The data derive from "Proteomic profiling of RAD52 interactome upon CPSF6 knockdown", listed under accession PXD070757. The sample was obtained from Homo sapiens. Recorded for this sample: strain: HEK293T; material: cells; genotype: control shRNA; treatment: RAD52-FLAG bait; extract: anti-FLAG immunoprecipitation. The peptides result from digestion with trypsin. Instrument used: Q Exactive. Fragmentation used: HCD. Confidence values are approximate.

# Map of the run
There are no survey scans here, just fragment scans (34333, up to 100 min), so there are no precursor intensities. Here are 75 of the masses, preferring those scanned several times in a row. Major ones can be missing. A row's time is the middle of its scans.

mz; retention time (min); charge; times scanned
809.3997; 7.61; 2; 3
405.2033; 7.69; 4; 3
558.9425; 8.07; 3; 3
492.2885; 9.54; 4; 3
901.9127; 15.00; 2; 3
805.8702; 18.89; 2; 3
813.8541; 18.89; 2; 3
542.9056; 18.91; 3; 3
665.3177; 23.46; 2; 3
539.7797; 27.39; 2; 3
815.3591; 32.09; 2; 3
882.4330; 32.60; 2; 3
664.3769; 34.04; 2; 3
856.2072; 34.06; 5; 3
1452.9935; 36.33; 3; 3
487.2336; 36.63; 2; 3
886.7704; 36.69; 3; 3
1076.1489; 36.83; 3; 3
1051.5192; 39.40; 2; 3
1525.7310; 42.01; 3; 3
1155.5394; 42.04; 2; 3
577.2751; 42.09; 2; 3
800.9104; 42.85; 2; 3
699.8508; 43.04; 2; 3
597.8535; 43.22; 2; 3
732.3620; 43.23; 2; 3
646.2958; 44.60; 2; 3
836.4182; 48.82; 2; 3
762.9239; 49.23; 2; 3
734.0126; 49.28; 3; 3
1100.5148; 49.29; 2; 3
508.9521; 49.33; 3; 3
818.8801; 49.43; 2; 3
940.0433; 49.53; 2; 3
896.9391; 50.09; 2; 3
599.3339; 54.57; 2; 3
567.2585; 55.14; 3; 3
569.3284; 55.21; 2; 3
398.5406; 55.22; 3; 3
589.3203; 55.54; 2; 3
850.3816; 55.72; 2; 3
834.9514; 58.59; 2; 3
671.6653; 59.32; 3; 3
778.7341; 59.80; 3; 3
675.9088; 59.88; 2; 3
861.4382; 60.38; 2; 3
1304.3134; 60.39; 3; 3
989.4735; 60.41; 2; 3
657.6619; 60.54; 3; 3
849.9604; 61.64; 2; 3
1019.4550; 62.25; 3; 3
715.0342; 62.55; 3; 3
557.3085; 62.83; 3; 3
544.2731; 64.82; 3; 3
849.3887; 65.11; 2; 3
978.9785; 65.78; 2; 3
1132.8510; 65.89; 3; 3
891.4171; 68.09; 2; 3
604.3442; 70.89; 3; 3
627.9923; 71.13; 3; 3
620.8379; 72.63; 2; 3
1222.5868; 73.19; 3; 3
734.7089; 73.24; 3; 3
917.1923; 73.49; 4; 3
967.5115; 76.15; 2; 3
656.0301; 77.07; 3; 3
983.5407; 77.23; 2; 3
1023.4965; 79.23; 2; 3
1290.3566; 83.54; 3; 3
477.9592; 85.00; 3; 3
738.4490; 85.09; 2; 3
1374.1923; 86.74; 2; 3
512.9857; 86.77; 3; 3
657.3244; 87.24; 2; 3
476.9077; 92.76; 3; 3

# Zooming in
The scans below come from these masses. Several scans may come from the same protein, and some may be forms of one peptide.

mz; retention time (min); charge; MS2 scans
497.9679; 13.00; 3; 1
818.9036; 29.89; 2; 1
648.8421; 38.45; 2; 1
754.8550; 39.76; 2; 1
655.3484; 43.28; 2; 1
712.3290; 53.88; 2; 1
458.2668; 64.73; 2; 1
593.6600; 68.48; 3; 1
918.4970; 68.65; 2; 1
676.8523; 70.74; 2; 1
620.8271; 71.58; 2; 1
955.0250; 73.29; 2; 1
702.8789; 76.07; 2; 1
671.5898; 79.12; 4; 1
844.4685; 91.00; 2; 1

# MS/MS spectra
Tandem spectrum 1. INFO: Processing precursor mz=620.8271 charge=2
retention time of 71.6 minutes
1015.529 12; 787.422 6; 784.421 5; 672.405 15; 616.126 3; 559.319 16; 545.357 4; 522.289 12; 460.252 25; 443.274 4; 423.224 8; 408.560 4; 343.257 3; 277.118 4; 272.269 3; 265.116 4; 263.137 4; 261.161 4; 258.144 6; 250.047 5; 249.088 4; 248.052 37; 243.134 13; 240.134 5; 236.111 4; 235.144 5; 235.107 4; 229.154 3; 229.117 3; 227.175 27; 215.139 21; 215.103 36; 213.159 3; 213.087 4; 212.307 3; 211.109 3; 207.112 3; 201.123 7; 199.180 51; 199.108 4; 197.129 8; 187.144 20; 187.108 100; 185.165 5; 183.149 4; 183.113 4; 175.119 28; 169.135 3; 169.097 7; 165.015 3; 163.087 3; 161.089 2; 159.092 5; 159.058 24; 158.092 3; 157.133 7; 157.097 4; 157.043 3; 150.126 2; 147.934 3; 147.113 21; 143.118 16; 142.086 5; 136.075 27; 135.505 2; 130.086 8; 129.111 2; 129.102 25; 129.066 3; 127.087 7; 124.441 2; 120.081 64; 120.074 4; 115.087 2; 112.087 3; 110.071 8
Peak annotations: immonium F 120.08 | y(1)-H2O 129.10 | y(1)-NH3 130.09 | immonium Y 136.08 | y(1) 147.11 | a(2) 187.11 | b(2) 215.10 | y(2)-H2O 258.14 | y(3) 423.22 | y(4) 522.29 | y(6) 784.42
Peptide call: DVLEYVVFEK, leaning
Source protein: Large ribosomal subunit protein mL45 (MRPL45, Q9BRJ2), if the peptide is right

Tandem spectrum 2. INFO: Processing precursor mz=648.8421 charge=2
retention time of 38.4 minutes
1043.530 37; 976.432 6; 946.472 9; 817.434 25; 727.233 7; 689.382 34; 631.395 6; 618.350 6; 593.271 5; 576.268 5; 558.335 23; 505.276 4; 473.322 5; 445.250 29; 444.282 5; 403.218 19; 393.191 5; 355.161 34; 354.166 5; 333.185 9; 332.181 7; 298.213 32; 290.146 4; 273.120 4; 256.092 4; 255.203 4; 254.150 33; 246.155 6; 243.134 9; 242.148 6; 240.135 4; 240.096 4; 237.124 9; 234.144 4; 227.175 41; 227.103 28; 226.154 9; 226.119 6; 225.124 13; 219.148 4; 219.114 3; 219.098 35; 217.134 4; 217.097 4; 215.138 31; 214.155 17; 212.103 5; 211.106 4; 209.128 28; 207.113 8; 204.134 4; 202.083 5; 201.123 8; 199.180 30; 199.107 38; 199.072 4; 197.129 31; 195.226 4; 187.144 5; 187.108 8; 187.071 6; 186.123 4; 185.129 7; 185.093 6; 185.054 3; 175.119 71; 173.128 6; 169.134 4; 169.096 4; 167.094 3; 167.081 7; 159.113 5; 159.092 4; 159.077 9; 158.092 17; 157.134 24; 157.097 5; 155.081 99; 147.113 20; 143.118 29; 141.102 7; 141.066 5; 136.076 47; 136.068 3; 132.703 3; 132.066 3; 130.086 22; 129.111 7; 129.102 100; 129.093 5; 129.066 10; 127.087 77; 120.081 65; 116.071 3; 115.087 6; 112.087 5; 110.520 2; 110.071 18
Peak annotations: immonium R-NH3 112.09 | a(2) 127.09 | b(2) 155.08 | y(1)-NH3 158.09 | y(1) 175.12 | a(3) 226.15 | y(2) 246.16 | b(3) 254.15 | int PEQ 355.16 | y(4) 445.25 | y(5) 558.34 | y(6) 689.38 | y(7) 817.43 | y(8) 946.47 | y(9) 1043.53
Peptide call: GPVPEQMLAQAR, confident
Source protein: Tubulin epsilon and delta complex protein 1 (TEDC1, Q86SX3)

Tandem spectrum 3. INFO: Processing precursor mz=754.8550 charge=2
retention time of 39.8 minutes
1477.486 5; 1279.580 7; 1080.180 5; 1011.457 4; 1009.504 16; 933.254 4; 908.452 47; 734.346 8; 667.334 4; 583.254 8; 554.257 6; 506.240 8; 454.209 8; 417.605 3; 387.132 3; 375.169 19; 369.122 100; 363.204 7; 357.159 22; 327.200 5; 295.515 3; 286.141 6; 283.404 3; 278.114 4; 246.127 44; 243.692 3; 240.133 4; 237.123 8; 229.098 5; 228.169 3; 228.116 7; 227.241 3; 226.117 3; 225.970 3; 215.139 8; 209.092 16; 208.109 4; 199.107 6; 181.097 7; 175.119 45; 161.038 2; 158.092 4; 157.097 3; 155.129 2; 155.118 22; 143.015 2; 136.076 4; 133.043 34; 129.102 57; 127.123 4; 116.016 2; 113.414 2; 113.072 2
Peak annotations: immonium C(cam) 133.04 | immonium Y 136.08 | y(1)-NH3 158.09 | y(1) 175.12 | a(2) 199.11 | b(2)-H2O 209.09 | int IT 215.14 | int TPS 286.14 | int C(cam)IT-H2O 357.16 | b(3)-H2O 369.12 | int C(cam)IT 375.17 | b(3) 387.13 | y(4) 554.26 | b(5)-H2O 583.25 | y(5) 667.33 | y(8) 908.45 | y(9) 1009.50
Peptide call: EPC(cam)ITPSGITYDR, confident
Source protein: E3 ubiquitin-protein ligase CHIP (STUB1, Q9UNE7)

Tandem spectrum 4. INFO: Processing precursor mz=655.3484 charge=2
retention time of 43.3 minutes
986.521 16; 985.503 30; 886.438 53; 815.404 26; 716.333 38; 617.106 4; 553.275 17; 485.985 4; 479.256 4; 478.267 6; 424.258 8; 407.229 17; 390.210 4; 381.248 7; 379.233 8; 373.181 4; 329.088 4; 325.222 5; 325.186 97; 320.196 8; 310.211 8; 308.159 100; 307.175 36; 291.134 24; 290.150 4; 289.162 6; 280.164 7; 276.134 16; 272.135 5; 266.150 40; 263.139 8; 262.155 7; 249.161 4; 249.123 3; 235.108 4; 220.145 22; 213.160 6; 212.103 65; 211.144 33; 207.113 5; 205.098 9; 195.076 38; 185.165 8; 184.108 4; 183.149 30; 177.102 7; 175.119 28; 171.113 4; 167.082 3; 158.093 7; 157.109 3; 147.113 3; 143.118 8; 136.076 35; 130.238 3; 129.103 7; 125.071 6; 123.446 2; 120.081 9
Peak annotations: immonium Y 136.08 | int VA-CO 143.12 | y(1)-H2O 157.11 | y(1)-NH3 158.09 | int VA 171.11 | y(1) 175.12 | int PL-CO 183.15 | a(2) 184.11 | int LV-CO 185.17 | b(2)-NH3 195.08 | int PL 211.14 | b(2) 212.10 | int LV 213.16 | int VY 263.14 | y(2)-NH3 272.14 | y(2) 289.16 | b(3)-H2O 307.18 | b(3)-NH3 308.16 | int PLV 310.21 | b(3) 325.19 | y(3)-NH3 373.18 | int PLVA 381.25 | y(3) 390.21 | b(4)-NH3 407.23 | b(4) 424.26 | b(5)-NH3 478.27 | y(4) 553.28 | y(5) 716.33 | y(6) 815.40 | y(7) 886.44 | y(8) 985.50
Peptide call: NPLVAVYYTNR, confident
Source protein: E3 ubiquitin-protein ligase CHIP (STUB1, Q9UNE7)

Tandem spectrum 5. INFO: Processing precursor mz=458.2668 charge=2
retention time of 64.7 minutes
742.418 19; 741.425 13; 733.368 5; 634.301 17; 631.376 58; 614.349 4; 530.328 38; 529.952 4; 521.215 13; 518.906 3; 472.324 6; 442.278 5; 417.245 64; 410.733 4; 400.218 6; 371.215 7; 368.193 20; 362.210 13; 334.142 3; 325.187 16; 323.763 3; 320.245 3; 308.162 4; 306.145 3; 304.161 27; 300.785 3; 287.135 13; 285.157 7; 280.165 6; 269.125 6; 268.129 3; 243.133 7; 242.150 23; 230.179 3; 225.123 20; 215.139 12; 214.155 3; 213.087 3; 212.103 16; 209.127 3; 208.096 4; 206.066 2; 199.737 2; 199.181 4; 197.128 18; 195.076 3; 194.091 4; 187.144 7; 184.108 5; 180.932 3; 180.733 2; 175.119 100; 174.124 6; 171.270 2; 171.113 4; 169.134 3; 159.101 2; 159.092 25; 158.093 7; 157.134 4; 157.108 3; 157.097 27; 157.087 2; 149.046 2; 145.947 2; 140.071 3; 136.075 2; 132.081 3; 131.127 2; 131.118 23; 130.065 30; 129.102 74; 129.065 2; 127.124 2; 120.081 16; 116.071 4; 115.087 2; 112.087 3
Peak annotations: immonium R-NH3 112.09 | a(1) 129.10 | b(1) 157.10 | y(1)-H2O 157.11 | y(1)-NH3 158.09 | y(1) 175.12 | int TL-CO 187.14 | int TL-H2O 197.13 | int TL 215.14 | int LE-H2O 225.12 | int LE 243.13 | b(2)-NH3 268.13 | b(2) 285.16 | y(2)-NH3 287.14 | y(2) 304.16 | b(3)-H2O 368.19 | y(6)-H2O²⁺ 371.22 | y(3)-NH3 400.22 | y(3) 417.25 | y(4) 530.33 | y(5)-NH3 614.35 | y(5) 631.38
Peptide call: (carb)-IQTLLER, fairly confident
Source protein: Tetratricopeptide repeat protein 21B (TTC21B, Q7Z4L5)

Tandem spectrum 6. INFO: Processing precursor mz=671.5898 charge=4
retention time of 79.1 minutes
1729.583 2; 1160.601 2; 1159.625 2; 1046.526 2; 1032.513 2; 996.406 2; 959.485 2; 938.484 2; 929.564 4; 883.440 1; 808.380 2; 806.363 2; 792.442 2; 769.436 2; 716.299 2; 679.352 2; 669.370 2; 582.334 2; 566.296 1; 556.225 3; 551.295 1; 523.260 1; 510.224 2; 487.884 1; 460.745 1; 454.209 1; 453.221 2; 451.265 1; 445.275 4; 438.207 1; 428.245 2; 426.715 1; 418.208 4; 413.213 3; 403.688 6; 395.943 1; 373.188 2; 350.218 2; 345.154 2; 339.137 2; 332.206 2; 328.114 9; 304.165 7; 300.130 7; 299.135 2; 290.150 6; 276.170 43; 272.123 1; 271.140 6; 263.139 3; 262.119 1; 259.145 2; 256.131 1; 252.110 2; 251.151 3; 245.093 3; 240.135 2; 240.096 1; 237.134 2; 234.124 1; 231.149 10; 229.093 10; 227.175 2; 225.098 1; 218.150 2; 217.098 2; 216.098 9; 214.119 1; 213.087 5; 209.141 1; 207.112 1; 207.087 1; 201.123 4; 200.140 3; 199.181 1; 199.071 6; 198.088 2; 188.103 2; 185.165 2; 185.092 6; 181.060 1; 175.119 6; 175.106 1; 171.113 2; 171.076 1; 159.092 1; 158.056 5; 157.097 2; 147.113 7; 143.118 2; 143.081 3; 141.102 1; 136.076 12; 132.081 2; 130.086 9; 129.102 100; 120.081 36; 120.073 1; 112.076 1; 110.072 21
Peak annotations: immonium H 110.07 | immonium F 120.08 | a(1) 129.10 | y(1)-NH3 130.09 | immonium Y 136.08 | y(1) 147.11 | b(1) 157.10 | int PD-CO 185.09 | int NT-CO 188.10 | int NT-H2O 198.09 | y(2)-H2O 200.14 | y(2)-NH3 201.12 | int SH-H2O 207.09 | int HV-CO 209.14 | int PD 213.09 | int NT 216.10 | y(2) 218.15 | int SH 225.10 | int FN-CO 234.12 | int HV 237.13 | int LH 251.15 | int HN 252.11 | int FN 262.12 | a(2) 276.17 | b(2) 304.17 | int PDD 328.11 | int LHV 350.22 | b(3) 418.21 | int VSHN 438.21 | y(4) 445.28 | int PDDLD 556.23 | y(5) 582.33 | y(6) 669.37 | y(9) 1046.53
Peptide call: (cam)-VFNTTPDDLDLHVIYDVSHNIAK, leaning
Source protein: RNA-splicing ligase RtcB homolog (RTCB, Q9Y3I0), if the peptide is right

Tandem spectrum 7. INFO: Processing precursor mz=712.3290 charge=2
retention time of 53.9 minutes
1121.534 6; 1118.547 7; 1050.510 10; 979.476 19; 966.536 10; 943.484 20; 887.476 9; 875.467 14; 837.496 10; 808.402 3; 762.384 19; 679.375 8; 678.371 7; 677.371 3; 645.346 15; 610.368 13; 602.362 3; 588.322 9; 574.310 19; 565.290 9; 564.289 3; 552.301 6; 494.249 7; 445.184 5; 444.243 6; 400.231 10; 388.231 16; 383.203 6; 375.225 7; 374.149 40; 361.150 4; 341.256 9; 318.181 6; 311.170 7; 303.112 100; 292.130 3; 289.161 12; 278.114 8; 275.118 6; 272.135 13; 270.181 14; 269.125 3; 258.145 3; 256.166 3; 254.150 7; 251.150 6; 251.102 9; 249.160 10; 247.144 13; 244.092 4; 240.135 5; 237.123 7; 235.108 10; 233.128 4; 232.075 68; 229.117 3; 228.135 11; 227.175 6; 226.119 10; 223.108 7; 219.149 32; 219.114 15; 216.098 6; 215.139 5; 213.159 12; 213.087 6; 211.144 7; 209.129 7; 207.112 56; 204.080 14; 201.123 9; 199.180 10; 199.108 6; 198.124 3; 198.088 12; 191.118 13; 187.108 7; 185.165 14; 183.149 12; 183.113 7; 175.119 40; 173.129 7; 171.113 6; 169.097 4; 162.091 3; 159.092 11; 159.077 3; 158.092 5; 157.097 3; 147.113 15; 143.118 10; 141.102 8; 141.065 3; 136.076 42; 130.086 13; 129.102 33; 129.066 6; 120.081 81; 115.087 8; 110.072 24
Peak annotations: immonium Y 136.08 | y(1)-NH3 158.09 | immonium W 159.09 | y(1) 175.12 | a(2) 204.08 | b(2) 232.08 | y(2)-NH3 272.14 | a(3) 275.12 | y(2) 289.16 | b(3) 303.11 | b(4) 374.15 | y(3) 388.23 | b(5) 445.18 | y(4) 574.31 | y(5) 645.35 | y(6) 808.40 | y(8) 979.48 | y(9) 1050.51 | y(10) 1121.53
Peptide call: (carb)-GMAAAGNYAWVNR, fairly confident
Source protein: RNA-splicing ligase RtcB homolog (RTCB, Q9Y3I0)

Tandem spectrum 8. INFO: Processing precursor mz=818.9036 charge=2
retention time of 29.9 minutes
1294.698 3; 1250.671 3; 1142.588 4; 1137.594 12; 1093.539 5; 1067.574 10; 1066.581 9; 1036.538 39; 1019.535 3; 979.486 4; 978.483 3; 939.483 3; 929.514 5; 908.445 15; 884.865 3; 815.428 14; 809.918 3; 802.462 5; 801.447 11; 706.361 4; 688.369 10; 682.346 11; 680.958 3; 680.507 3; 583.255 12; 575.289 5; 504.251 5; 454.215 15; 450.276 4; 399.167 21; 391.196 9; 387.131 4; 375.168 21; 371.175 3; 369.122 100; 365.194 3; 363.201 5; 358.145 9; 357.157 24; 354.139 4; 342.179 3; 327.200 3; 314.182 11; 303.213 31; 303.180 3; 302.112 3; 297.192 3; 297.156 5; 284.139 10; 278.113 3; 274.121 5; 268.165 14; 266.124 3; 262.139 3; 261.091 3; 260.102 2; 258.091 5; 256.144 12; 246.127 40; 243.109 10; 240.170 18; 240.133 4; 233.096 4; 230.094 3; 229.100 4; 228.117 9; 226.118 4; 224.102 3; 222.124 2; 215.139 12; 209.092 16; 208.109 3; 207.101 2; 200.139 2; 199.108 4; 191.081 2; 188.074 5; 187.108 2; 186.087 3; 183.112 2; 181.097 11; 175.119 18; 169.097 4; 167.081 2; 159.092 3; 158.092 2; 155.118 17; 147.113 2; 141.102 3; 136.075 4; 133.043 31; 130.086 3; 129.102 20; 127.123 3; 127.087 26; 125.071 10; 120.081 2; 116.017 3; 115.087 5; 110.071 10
Compared with scan 3, the neutral mass is about 128.10 Da heavier. Shared peaks include that scan's b(3). Moved by the same mass: scan 3's y(1) to 303.21 (y(2) here), y(4) to 682.35 (y(5) here), y(8) to 1036.54 (y(9) here), y(9) to 1137.59 (y(10) here).
Peak annotations: y(1)-H2O 129.10 | y(1)-NH3 130.09 | immonium C(cam) 133.04 | immonium Y 136.08 | y(1) 147.11 | a(2) 199.11 | b(2)-H2O 209.09 | y(2) 303.21 | int C(cam)IT-H2O 357.16 | b(3)-H2O 369.12 | int PC(cam)I 371.18 | int C(cam)IT 375.17 | b(3) 387.13 | b(5)-H2O 583.26 | y(5) 682.35 | y(8) 939.48 | y(9) 1036.54 | y(10) 1137.59 | y(11) 1250.67
Peptide call: EPC(cam)ITPSGITYDRK, confident
Source protein: E3 ubiquitin-protein ligase CHIP (STUB1, Q9UNE7)
Probably co-isolated: GGAGVQVHQLLAGSGGAR/2 at m/z 817.94, with y(1) 175.12 | b(3) 186.09 | b(4) 243.11 | b(5) 342.18 | y(6) 504.25 | y(7) 575.29 | y(8) 688.37 | b(8) 706.36 | y(10) 929.51

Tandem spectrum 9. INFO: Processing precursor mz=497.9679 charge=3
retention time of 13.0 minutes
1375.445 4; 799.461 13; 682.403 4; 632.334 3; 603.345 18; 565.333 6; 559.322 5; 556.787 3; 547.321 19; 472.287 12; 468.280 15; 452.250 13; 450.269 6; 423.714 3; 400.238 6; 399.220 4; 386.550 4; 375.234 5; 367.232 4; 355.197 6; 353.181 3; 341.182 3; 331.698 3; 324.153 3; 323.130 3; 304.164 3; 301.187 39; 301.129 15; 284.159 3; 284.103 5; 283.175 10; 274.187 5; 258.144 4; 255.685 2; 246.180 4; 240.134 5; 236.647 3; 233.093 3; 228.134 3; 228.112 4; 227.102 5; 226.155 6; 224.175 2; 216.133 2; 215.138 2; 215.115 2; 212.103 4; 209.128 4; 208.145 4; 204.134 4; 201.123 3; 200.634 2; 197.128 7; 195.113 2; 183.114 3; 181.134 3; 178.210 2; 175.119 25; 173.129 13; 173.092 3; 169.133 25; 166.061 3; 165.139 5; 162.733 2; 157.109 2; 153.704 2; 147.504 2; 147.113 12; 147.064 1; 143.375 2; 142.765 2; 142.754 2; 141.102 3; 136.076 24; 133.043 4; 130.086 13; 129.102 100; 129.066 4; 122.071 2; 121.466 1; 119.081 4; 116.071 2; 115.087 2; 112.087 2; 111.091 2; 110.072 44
Peak annotations: y(1)-H2O 129.10 | y(1)-NH3 130.09 | y(1) 147.11 | y(2) 204.13 | b(2)-H2O 208.15 | b(2)-NH3 209.13 | b(2) 226.16 | y(3)-H2O 283.18 | y(3)-NH3 284.16 | y(3) 301.19 | int PPE 324.15 | int PEK 355.20 | y(8)²⁺ 400.24 | b(4) 452.25 | int PEKL 468.28 | int PPEKL 565.33 | y(6) 603.35 | y(13)²⁺ 682.40 | y(8) 799.46
Peptide call: KPPEKLPVSSKPGK, confident
Source protein: Replication factor C subunit 1 (RFC1, P35251)

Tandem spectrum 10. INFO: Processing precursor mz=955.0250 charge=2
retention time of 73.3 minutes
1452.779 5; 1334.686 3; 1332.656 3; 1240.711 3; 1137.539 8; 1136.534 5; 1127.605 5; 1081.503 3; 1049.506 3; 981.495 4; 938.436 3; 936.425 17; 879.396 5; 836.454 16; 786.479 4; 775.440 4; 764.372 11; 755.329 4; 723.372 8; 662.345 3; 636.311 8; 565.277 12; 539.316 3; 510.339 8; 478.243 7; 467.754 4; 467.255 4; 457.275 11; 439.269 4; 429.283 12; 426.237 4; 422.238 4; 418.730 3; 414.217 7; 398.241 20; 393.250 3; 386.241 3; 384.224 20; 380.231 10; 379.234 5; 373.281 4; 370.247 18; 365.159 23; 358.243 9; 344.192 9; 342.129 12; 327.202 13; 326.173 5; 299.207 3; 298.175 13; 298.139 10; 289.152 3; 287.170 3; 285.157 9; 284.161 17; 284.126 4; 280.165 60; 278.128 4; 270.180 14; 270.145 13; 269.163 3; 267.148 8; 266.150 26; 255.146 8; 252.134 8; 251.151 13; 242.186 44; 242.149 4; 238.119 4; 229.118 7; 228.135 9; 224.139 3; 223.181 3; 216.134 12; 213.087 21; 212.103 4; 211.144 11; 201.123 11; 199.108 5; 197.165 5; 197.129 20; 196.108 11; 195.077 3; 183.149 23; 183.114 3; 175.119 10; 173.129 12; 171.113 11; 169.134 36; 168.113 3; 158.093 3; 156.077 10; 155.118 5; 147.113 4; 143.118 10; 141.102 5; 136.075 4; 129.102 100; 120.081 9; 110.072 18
Peak annotations: immonium H 110.07 | y(1)-H2O 129.10 | immonium Y 136.08 | y(1) 147.11 | b(2)-NH3 199.11 | b(2) 216.13 | y(2)-H2O 242.19 | b(3)-H2O 255.15 | a(4) 358.24 | y(3) 373.28 | b(4) 386.24 | a(5) 429.28 | b(5)-H2O 439.27 | b(5) 457.28 | y(4) 510.34 | y(6) 786.48 | y(9) 1127.61 | y(10) 1240.71 | y(12) 1452.78
Peptide call: SKGLAPDLPEDLYHLIK, fairly confident
Source protein: Small ribosomal subunit protein uS15 (RPS13, P62277)

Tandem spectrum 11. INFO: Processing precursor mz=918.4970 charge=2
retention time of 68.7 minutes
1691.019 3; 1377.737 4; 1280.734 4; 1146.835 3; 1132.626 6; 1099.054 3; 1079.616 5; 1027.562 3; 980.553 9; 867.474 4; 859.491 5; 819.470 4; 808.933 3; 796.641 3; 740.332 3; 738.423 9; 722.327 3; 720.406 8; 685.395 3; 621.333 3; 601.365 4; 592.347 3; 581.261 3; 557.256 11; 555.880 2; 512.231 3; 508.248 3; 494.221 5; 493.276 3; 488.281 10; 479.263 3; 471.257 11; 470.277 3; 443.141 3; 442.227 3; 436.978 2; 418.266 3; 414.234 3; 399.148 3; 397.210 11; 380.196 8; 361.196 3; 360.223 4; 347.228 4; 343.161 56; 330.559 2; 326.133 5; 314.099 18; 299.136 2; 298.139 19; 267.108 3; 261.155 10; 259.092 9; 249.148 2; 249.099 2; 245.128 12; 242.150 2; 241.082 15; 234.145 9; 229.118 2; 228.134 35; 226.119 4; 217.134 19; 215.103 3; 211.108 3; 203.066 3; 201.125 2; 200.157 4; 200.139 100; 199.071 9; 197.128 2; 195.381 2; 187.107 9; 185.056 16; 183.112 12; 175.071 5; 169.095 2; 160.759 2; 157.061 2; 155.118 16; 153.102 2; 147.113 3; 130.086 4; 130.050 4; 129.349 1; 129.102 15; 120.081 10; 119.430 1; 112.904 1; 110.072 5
Peak annotations: immonium H 110.07 | y(1)-H2O 129.10 | y(1)-NH3 130.09 | y(1) 147.11 | int DS-CO 175.07 | int SL-H2O 183.11 | int DS-H2O 185.06 | int DV-CO 187.11 | a(2) 200.14 | int SL 201.13 | int DS 203.07 | int DV 215.10 | b(2) 228.13 | int LD 229.12 | int IQ 242.15 | int EH-H2O 249.10 | y(2) 261.16 | int EH 267.11 | b(3) 343.16 | y(3) 360.22 | a(4) 414.23 | b(4) 442.23 | y(4)-NH3 471.26 | int VIEH 479.26 | y(4) 488.28 | int IEHI 493.28 | int EHIQ 508.25 | b(5) 557.26 | y(5) 601.37 | y(6) 738.42 | y(7) 867.47 | y(8) 980.55 | y(9) 1079.62 | y(12)-NH3 1377.74
Peptide call: (cam)-GLDVDSLVIEHIQVNK, leaning
Source protein: Large ribosomal subunit protein uL22 (RPL17, P18621), if the peptide is right

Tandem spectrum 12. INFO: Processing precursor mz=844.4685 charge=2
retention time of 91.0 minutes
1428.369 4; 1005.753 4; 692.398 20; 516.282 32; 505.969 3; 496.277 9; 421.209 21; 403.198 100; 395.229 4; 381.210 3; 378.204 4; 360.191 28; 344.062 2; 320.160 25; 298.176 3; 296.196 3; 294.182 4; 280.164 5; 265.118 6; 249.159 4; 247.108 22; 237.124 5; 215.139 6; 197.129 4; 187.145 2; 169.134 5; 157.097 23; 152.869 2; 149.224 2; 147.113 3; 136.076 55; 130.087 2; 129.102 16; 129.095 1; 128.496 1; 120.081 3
Peak annotations: immonium F 120.08 | a(1) 129.10 | y(1)-NH3 130.09 | immonium Y 136.08 | y(1) 147.11 | b(1) 157.10 | int VP-CO 169.13 | int TL-CO 187.15 | int VP 197.13 | int TL 215.14 | int YT-CO 237.12 | int YT-H2O 247.11 | int YT 265.12 | int PVT-H2O 280.16 | y(2) 294.18 | int VPV 296.20 | int PVT 298.18 | b(2) 320.16 | int YVP 360.19 | y(3)-NH3 378.20 | y(3) 395.23 | b(3)-H2O 403.20 | b(3) 421.21 | y(4) 496.28 | b(4)-H2O 516.28 | y(6) 692.40
Peptide call: (carb)-LYTLVTYVPVTTFK, fairly confident
Source protein: Large ribosomal subunit protein eL31 (RPL31, P62899)

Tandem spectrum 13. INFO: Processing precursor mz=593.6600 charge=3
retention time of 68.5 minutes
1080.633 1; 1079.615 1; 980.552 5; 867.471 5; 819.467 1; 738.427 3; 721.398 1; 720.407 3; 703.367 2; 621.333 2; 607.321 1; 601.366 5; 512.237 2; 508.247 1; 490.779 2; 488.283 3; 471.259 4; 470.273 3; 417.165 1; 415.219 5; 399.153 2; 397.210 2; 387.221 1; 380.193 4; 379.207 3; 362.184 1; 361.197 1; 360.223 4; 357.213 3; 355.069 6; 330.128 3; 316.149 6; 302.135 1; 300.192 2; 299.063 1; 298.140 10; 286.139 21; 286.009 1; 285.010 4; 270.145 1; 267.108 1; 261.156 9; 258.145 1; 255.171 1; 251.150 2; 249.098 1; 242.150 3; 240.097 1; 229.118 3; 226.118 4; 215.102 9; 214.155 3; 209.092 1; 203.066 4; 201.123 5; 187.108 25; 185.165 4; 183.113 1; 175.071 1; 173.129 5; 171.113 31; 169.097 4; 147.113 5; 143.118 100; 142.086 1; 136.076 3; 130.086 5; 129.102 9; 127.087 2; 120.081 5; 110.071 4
Peak annotations: immonium H 110.07 | y(1)-H2O 129.10 | y(1)-NH3 130.09 | a(2) 143.12 | y(1) 147.11 | b(2) 171.11 | int SL-CO 173.13 | int DS-CO 175.07 | int SL-H2O 183.11 | int DV-CO 187.11 | int SL 201.12 | int DS 203.07 | int IQ-CO 214.16 | int DV 215.10 | int LD 229.12 | int IQ 242.15 | int EH-H2O 249.10 | int HI 251.15 | a(3) 258.15 | y(2) 261.16 | int EH 267.11 | b(3) 286.14 | int DSL-H2O 298.14 | int SLV 300.19 | int VDS 302.14 | int DSL 316.15 | int DVD 330.13 | y(3) 360.22 | int IEH-H2O 362.18 | int HIQ 379.21 | int IEH 380.19 | int VDSL 415.22 | int DVDS 417.17 | y(4)-H2O 470.27 | y(4)-NH3 471.26 | y(4) 488.28 | y(8)²⁺ 490.78 | int EHIQ 508.25 | y(5) 601.37 | y(6)-NH3 721.40 | y(6) 738.43 | y(7) 867.47 | y(8) 980.55 | y(9) 1079.62
Peptide call: GLDVDSLVIEHIQVNK, confident
Source protein: Large ribosomal subunit protein uL22 (RPL17, P18621)

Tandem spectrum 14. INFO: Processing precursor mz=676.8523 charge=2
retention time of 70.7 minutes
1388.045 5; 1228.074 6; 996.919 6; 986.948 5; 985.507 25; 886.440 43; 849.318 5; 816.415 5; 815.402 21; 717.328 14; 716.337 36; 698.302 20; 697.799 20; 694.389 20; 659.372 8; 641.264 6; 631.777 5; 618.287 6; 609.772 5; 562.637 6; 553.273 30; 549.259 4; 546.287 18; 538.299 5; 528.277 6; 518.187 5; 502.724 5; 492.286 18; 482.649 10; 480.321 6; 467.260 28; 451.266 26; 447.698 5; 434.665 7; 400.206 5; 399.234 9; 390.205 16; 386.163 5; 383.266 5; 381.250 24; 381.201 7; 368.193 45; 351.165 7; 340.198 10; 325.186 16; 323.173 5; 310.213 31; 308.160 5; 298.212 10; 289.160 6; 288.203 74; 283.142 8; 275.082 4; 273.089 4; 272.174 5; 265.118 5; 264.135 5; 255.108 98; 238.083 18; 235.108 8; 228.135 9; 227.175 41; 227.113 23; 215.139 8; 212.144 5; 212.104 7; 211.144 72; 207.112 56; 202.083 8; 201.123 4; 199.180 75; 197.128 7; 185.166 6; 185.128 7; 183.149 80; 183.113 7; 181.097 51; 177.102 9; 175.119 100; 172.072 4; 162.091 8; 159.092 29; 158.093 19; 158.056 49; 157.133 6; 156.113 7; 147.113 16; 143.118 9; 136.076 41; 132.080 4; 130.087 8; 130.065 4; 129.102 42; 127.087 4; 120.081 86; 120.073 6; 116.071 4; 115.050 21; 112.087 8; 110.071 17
Compared with scan 4, this peptide measures about 43.01 Da heavier. The peaks in common include scan 4's y(1), y(2), y(3), y(4), y(5), y(6), y(7) and y(8). Shifted by that mass: that scan's b(2) to 255.11, b(3) to 368.19, b(4) to 467.26.
Peak annotations: immonium R-NH3 112.09 | immonium Y 136.08 | b(1) 158.06 | y(1)-NH3 158.09 | y(1) 175.12 | a(2) 227.11 | b(2)-NH3 238.08 | b(2) 255.11 | y(2) 289.16 | int PLV 310.21 | a(3) 340.20 | b(3)-NH3 351.17 | b(3) 368.19 | int PLVA 381.25 | int LVAV 383.27 | y(3) 390.21 | b(4) 467.26 | b(5) 538.30 | y(4) 553.27 | y(5) 716.34 | y(6) 815.40 | y(7) 886.44 | y(8) 985.51
Peptide call: (carb)-NPLVAVYYTNR, leaning
Source protein: E3 ubiquitin-protein ligase CHIP (STUB1, Q9UNE7), if the peptide is right

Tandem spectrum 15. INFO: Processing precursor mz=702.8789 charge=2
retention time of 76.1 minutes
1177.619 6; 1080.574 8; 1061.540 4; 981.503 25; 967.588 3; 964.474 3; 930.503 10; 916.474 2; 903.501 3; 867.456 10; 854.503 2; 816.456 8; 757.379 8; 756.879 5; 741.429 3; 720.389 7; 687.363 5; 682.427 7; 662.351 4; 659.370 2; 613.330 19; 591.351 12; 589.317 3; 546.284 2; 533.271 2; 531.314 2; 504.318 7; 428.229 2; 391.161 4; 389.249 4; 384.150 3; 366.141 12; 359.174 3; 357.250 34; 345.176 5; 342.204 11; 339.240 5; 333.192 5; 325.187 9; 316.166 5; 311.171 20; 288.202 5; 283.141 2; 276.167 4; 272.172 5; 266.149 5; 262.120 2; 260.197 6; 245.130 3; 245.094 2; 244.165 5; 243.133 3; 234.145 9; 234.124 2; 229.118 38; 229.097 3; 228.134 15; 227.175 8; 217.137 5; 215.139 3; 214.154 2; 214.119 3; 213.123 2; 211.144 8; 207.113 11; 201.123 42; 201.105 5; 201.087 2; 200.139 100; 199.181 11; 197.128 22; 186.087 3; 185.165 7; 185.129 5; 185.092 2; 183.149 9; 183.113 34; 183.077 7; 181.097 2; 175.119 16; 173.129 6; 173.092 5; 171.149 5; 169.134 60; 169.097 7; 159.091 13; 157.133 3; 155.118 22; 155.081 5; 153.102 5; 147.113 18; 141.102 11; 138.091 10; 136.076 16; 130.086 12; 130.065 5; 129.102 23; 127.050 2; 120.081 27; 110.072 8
Peak annotations: immonium F 120.08 | y(1)-H2O 129.10 | y(1)-NH3 130.09 | y(1) 147.11 | a(2) 200.14 | b(2) 228.13 | y(2) 260.20 | int PVN 311.17 | b(3) 325.19 | y(3)-H2O 339.24 | y(3) 357.25 | int NFE 391.16 | y(4) 504.32 | y(10)²⁺ 589.32 | y(5) 591.35 | y(6) 720.39 | y(7) 867.46 | y(8)-NH3 964.47 | y(8) 981.50 | y(9) 1080.57 | y(10) 1177.62
Peptide call: NLPVNFESFPLK, confident
Source protein: Isoform 3 of Double-stranded RNA-binding protein Staufen homolog 1 (STAU1, O95793-3)

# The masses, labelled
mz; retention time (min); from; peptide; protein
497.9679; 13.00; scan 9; KPPEKLPVSSKPGK; RFC1
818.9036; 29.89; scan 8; EPC(cam)ITPSGITYDRK; STUB1
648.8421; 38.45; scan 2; GPVPEQMLAQAR; TEDC1
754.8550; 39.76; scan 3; EPC(cam)ITPSGITYDR; STUB1
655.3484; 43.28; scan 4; NPLVAVYYTNR; STUB1
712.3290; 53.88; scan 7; (carb)-GMAAAGNYAWVNR; RTCB
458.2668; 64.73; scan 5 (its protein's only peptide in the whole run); (carb)-IQTLLER; TTC21B (rests on one peptide)
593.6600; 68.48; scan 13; GLDVDSLVIEHIQVNK; RPL17
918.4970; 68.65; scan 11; (cam)-GLDVDSLVIEHIQVNK (uncertain); RPL17, if the peptide is right
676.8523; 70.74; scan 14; (carb)-NPLVAVYYTNR (uncertain); STUB1, if the peptide is right
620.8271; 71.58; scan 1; DVLEYVVFEK (uncertain); MRPL45, if the peptide is right
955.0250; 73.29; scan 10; SKGLAPDLPEDLYHLIK; RPS13
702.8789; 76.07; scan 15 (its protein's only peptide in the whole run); NLPVNFESFPLK; STAU1 (rests on one peptide)
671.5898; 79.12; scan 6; (cam)-VFNTTPDDLDLHVIYDVSHNIAK (uncertain); RTCB, if the peptide is right
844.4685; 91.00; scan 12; (carb)-LYTLVTYVPVTTFK; RPL31

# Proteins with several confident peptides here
- Scans 3, 4 and 8: 3 peptides of E3 ubiquitin-protein ligase CHIP (STUB1, Q9UNE7). These scans cover residues 56-66 and 242-255 of its 303 residues. Scan 14 may belong here too.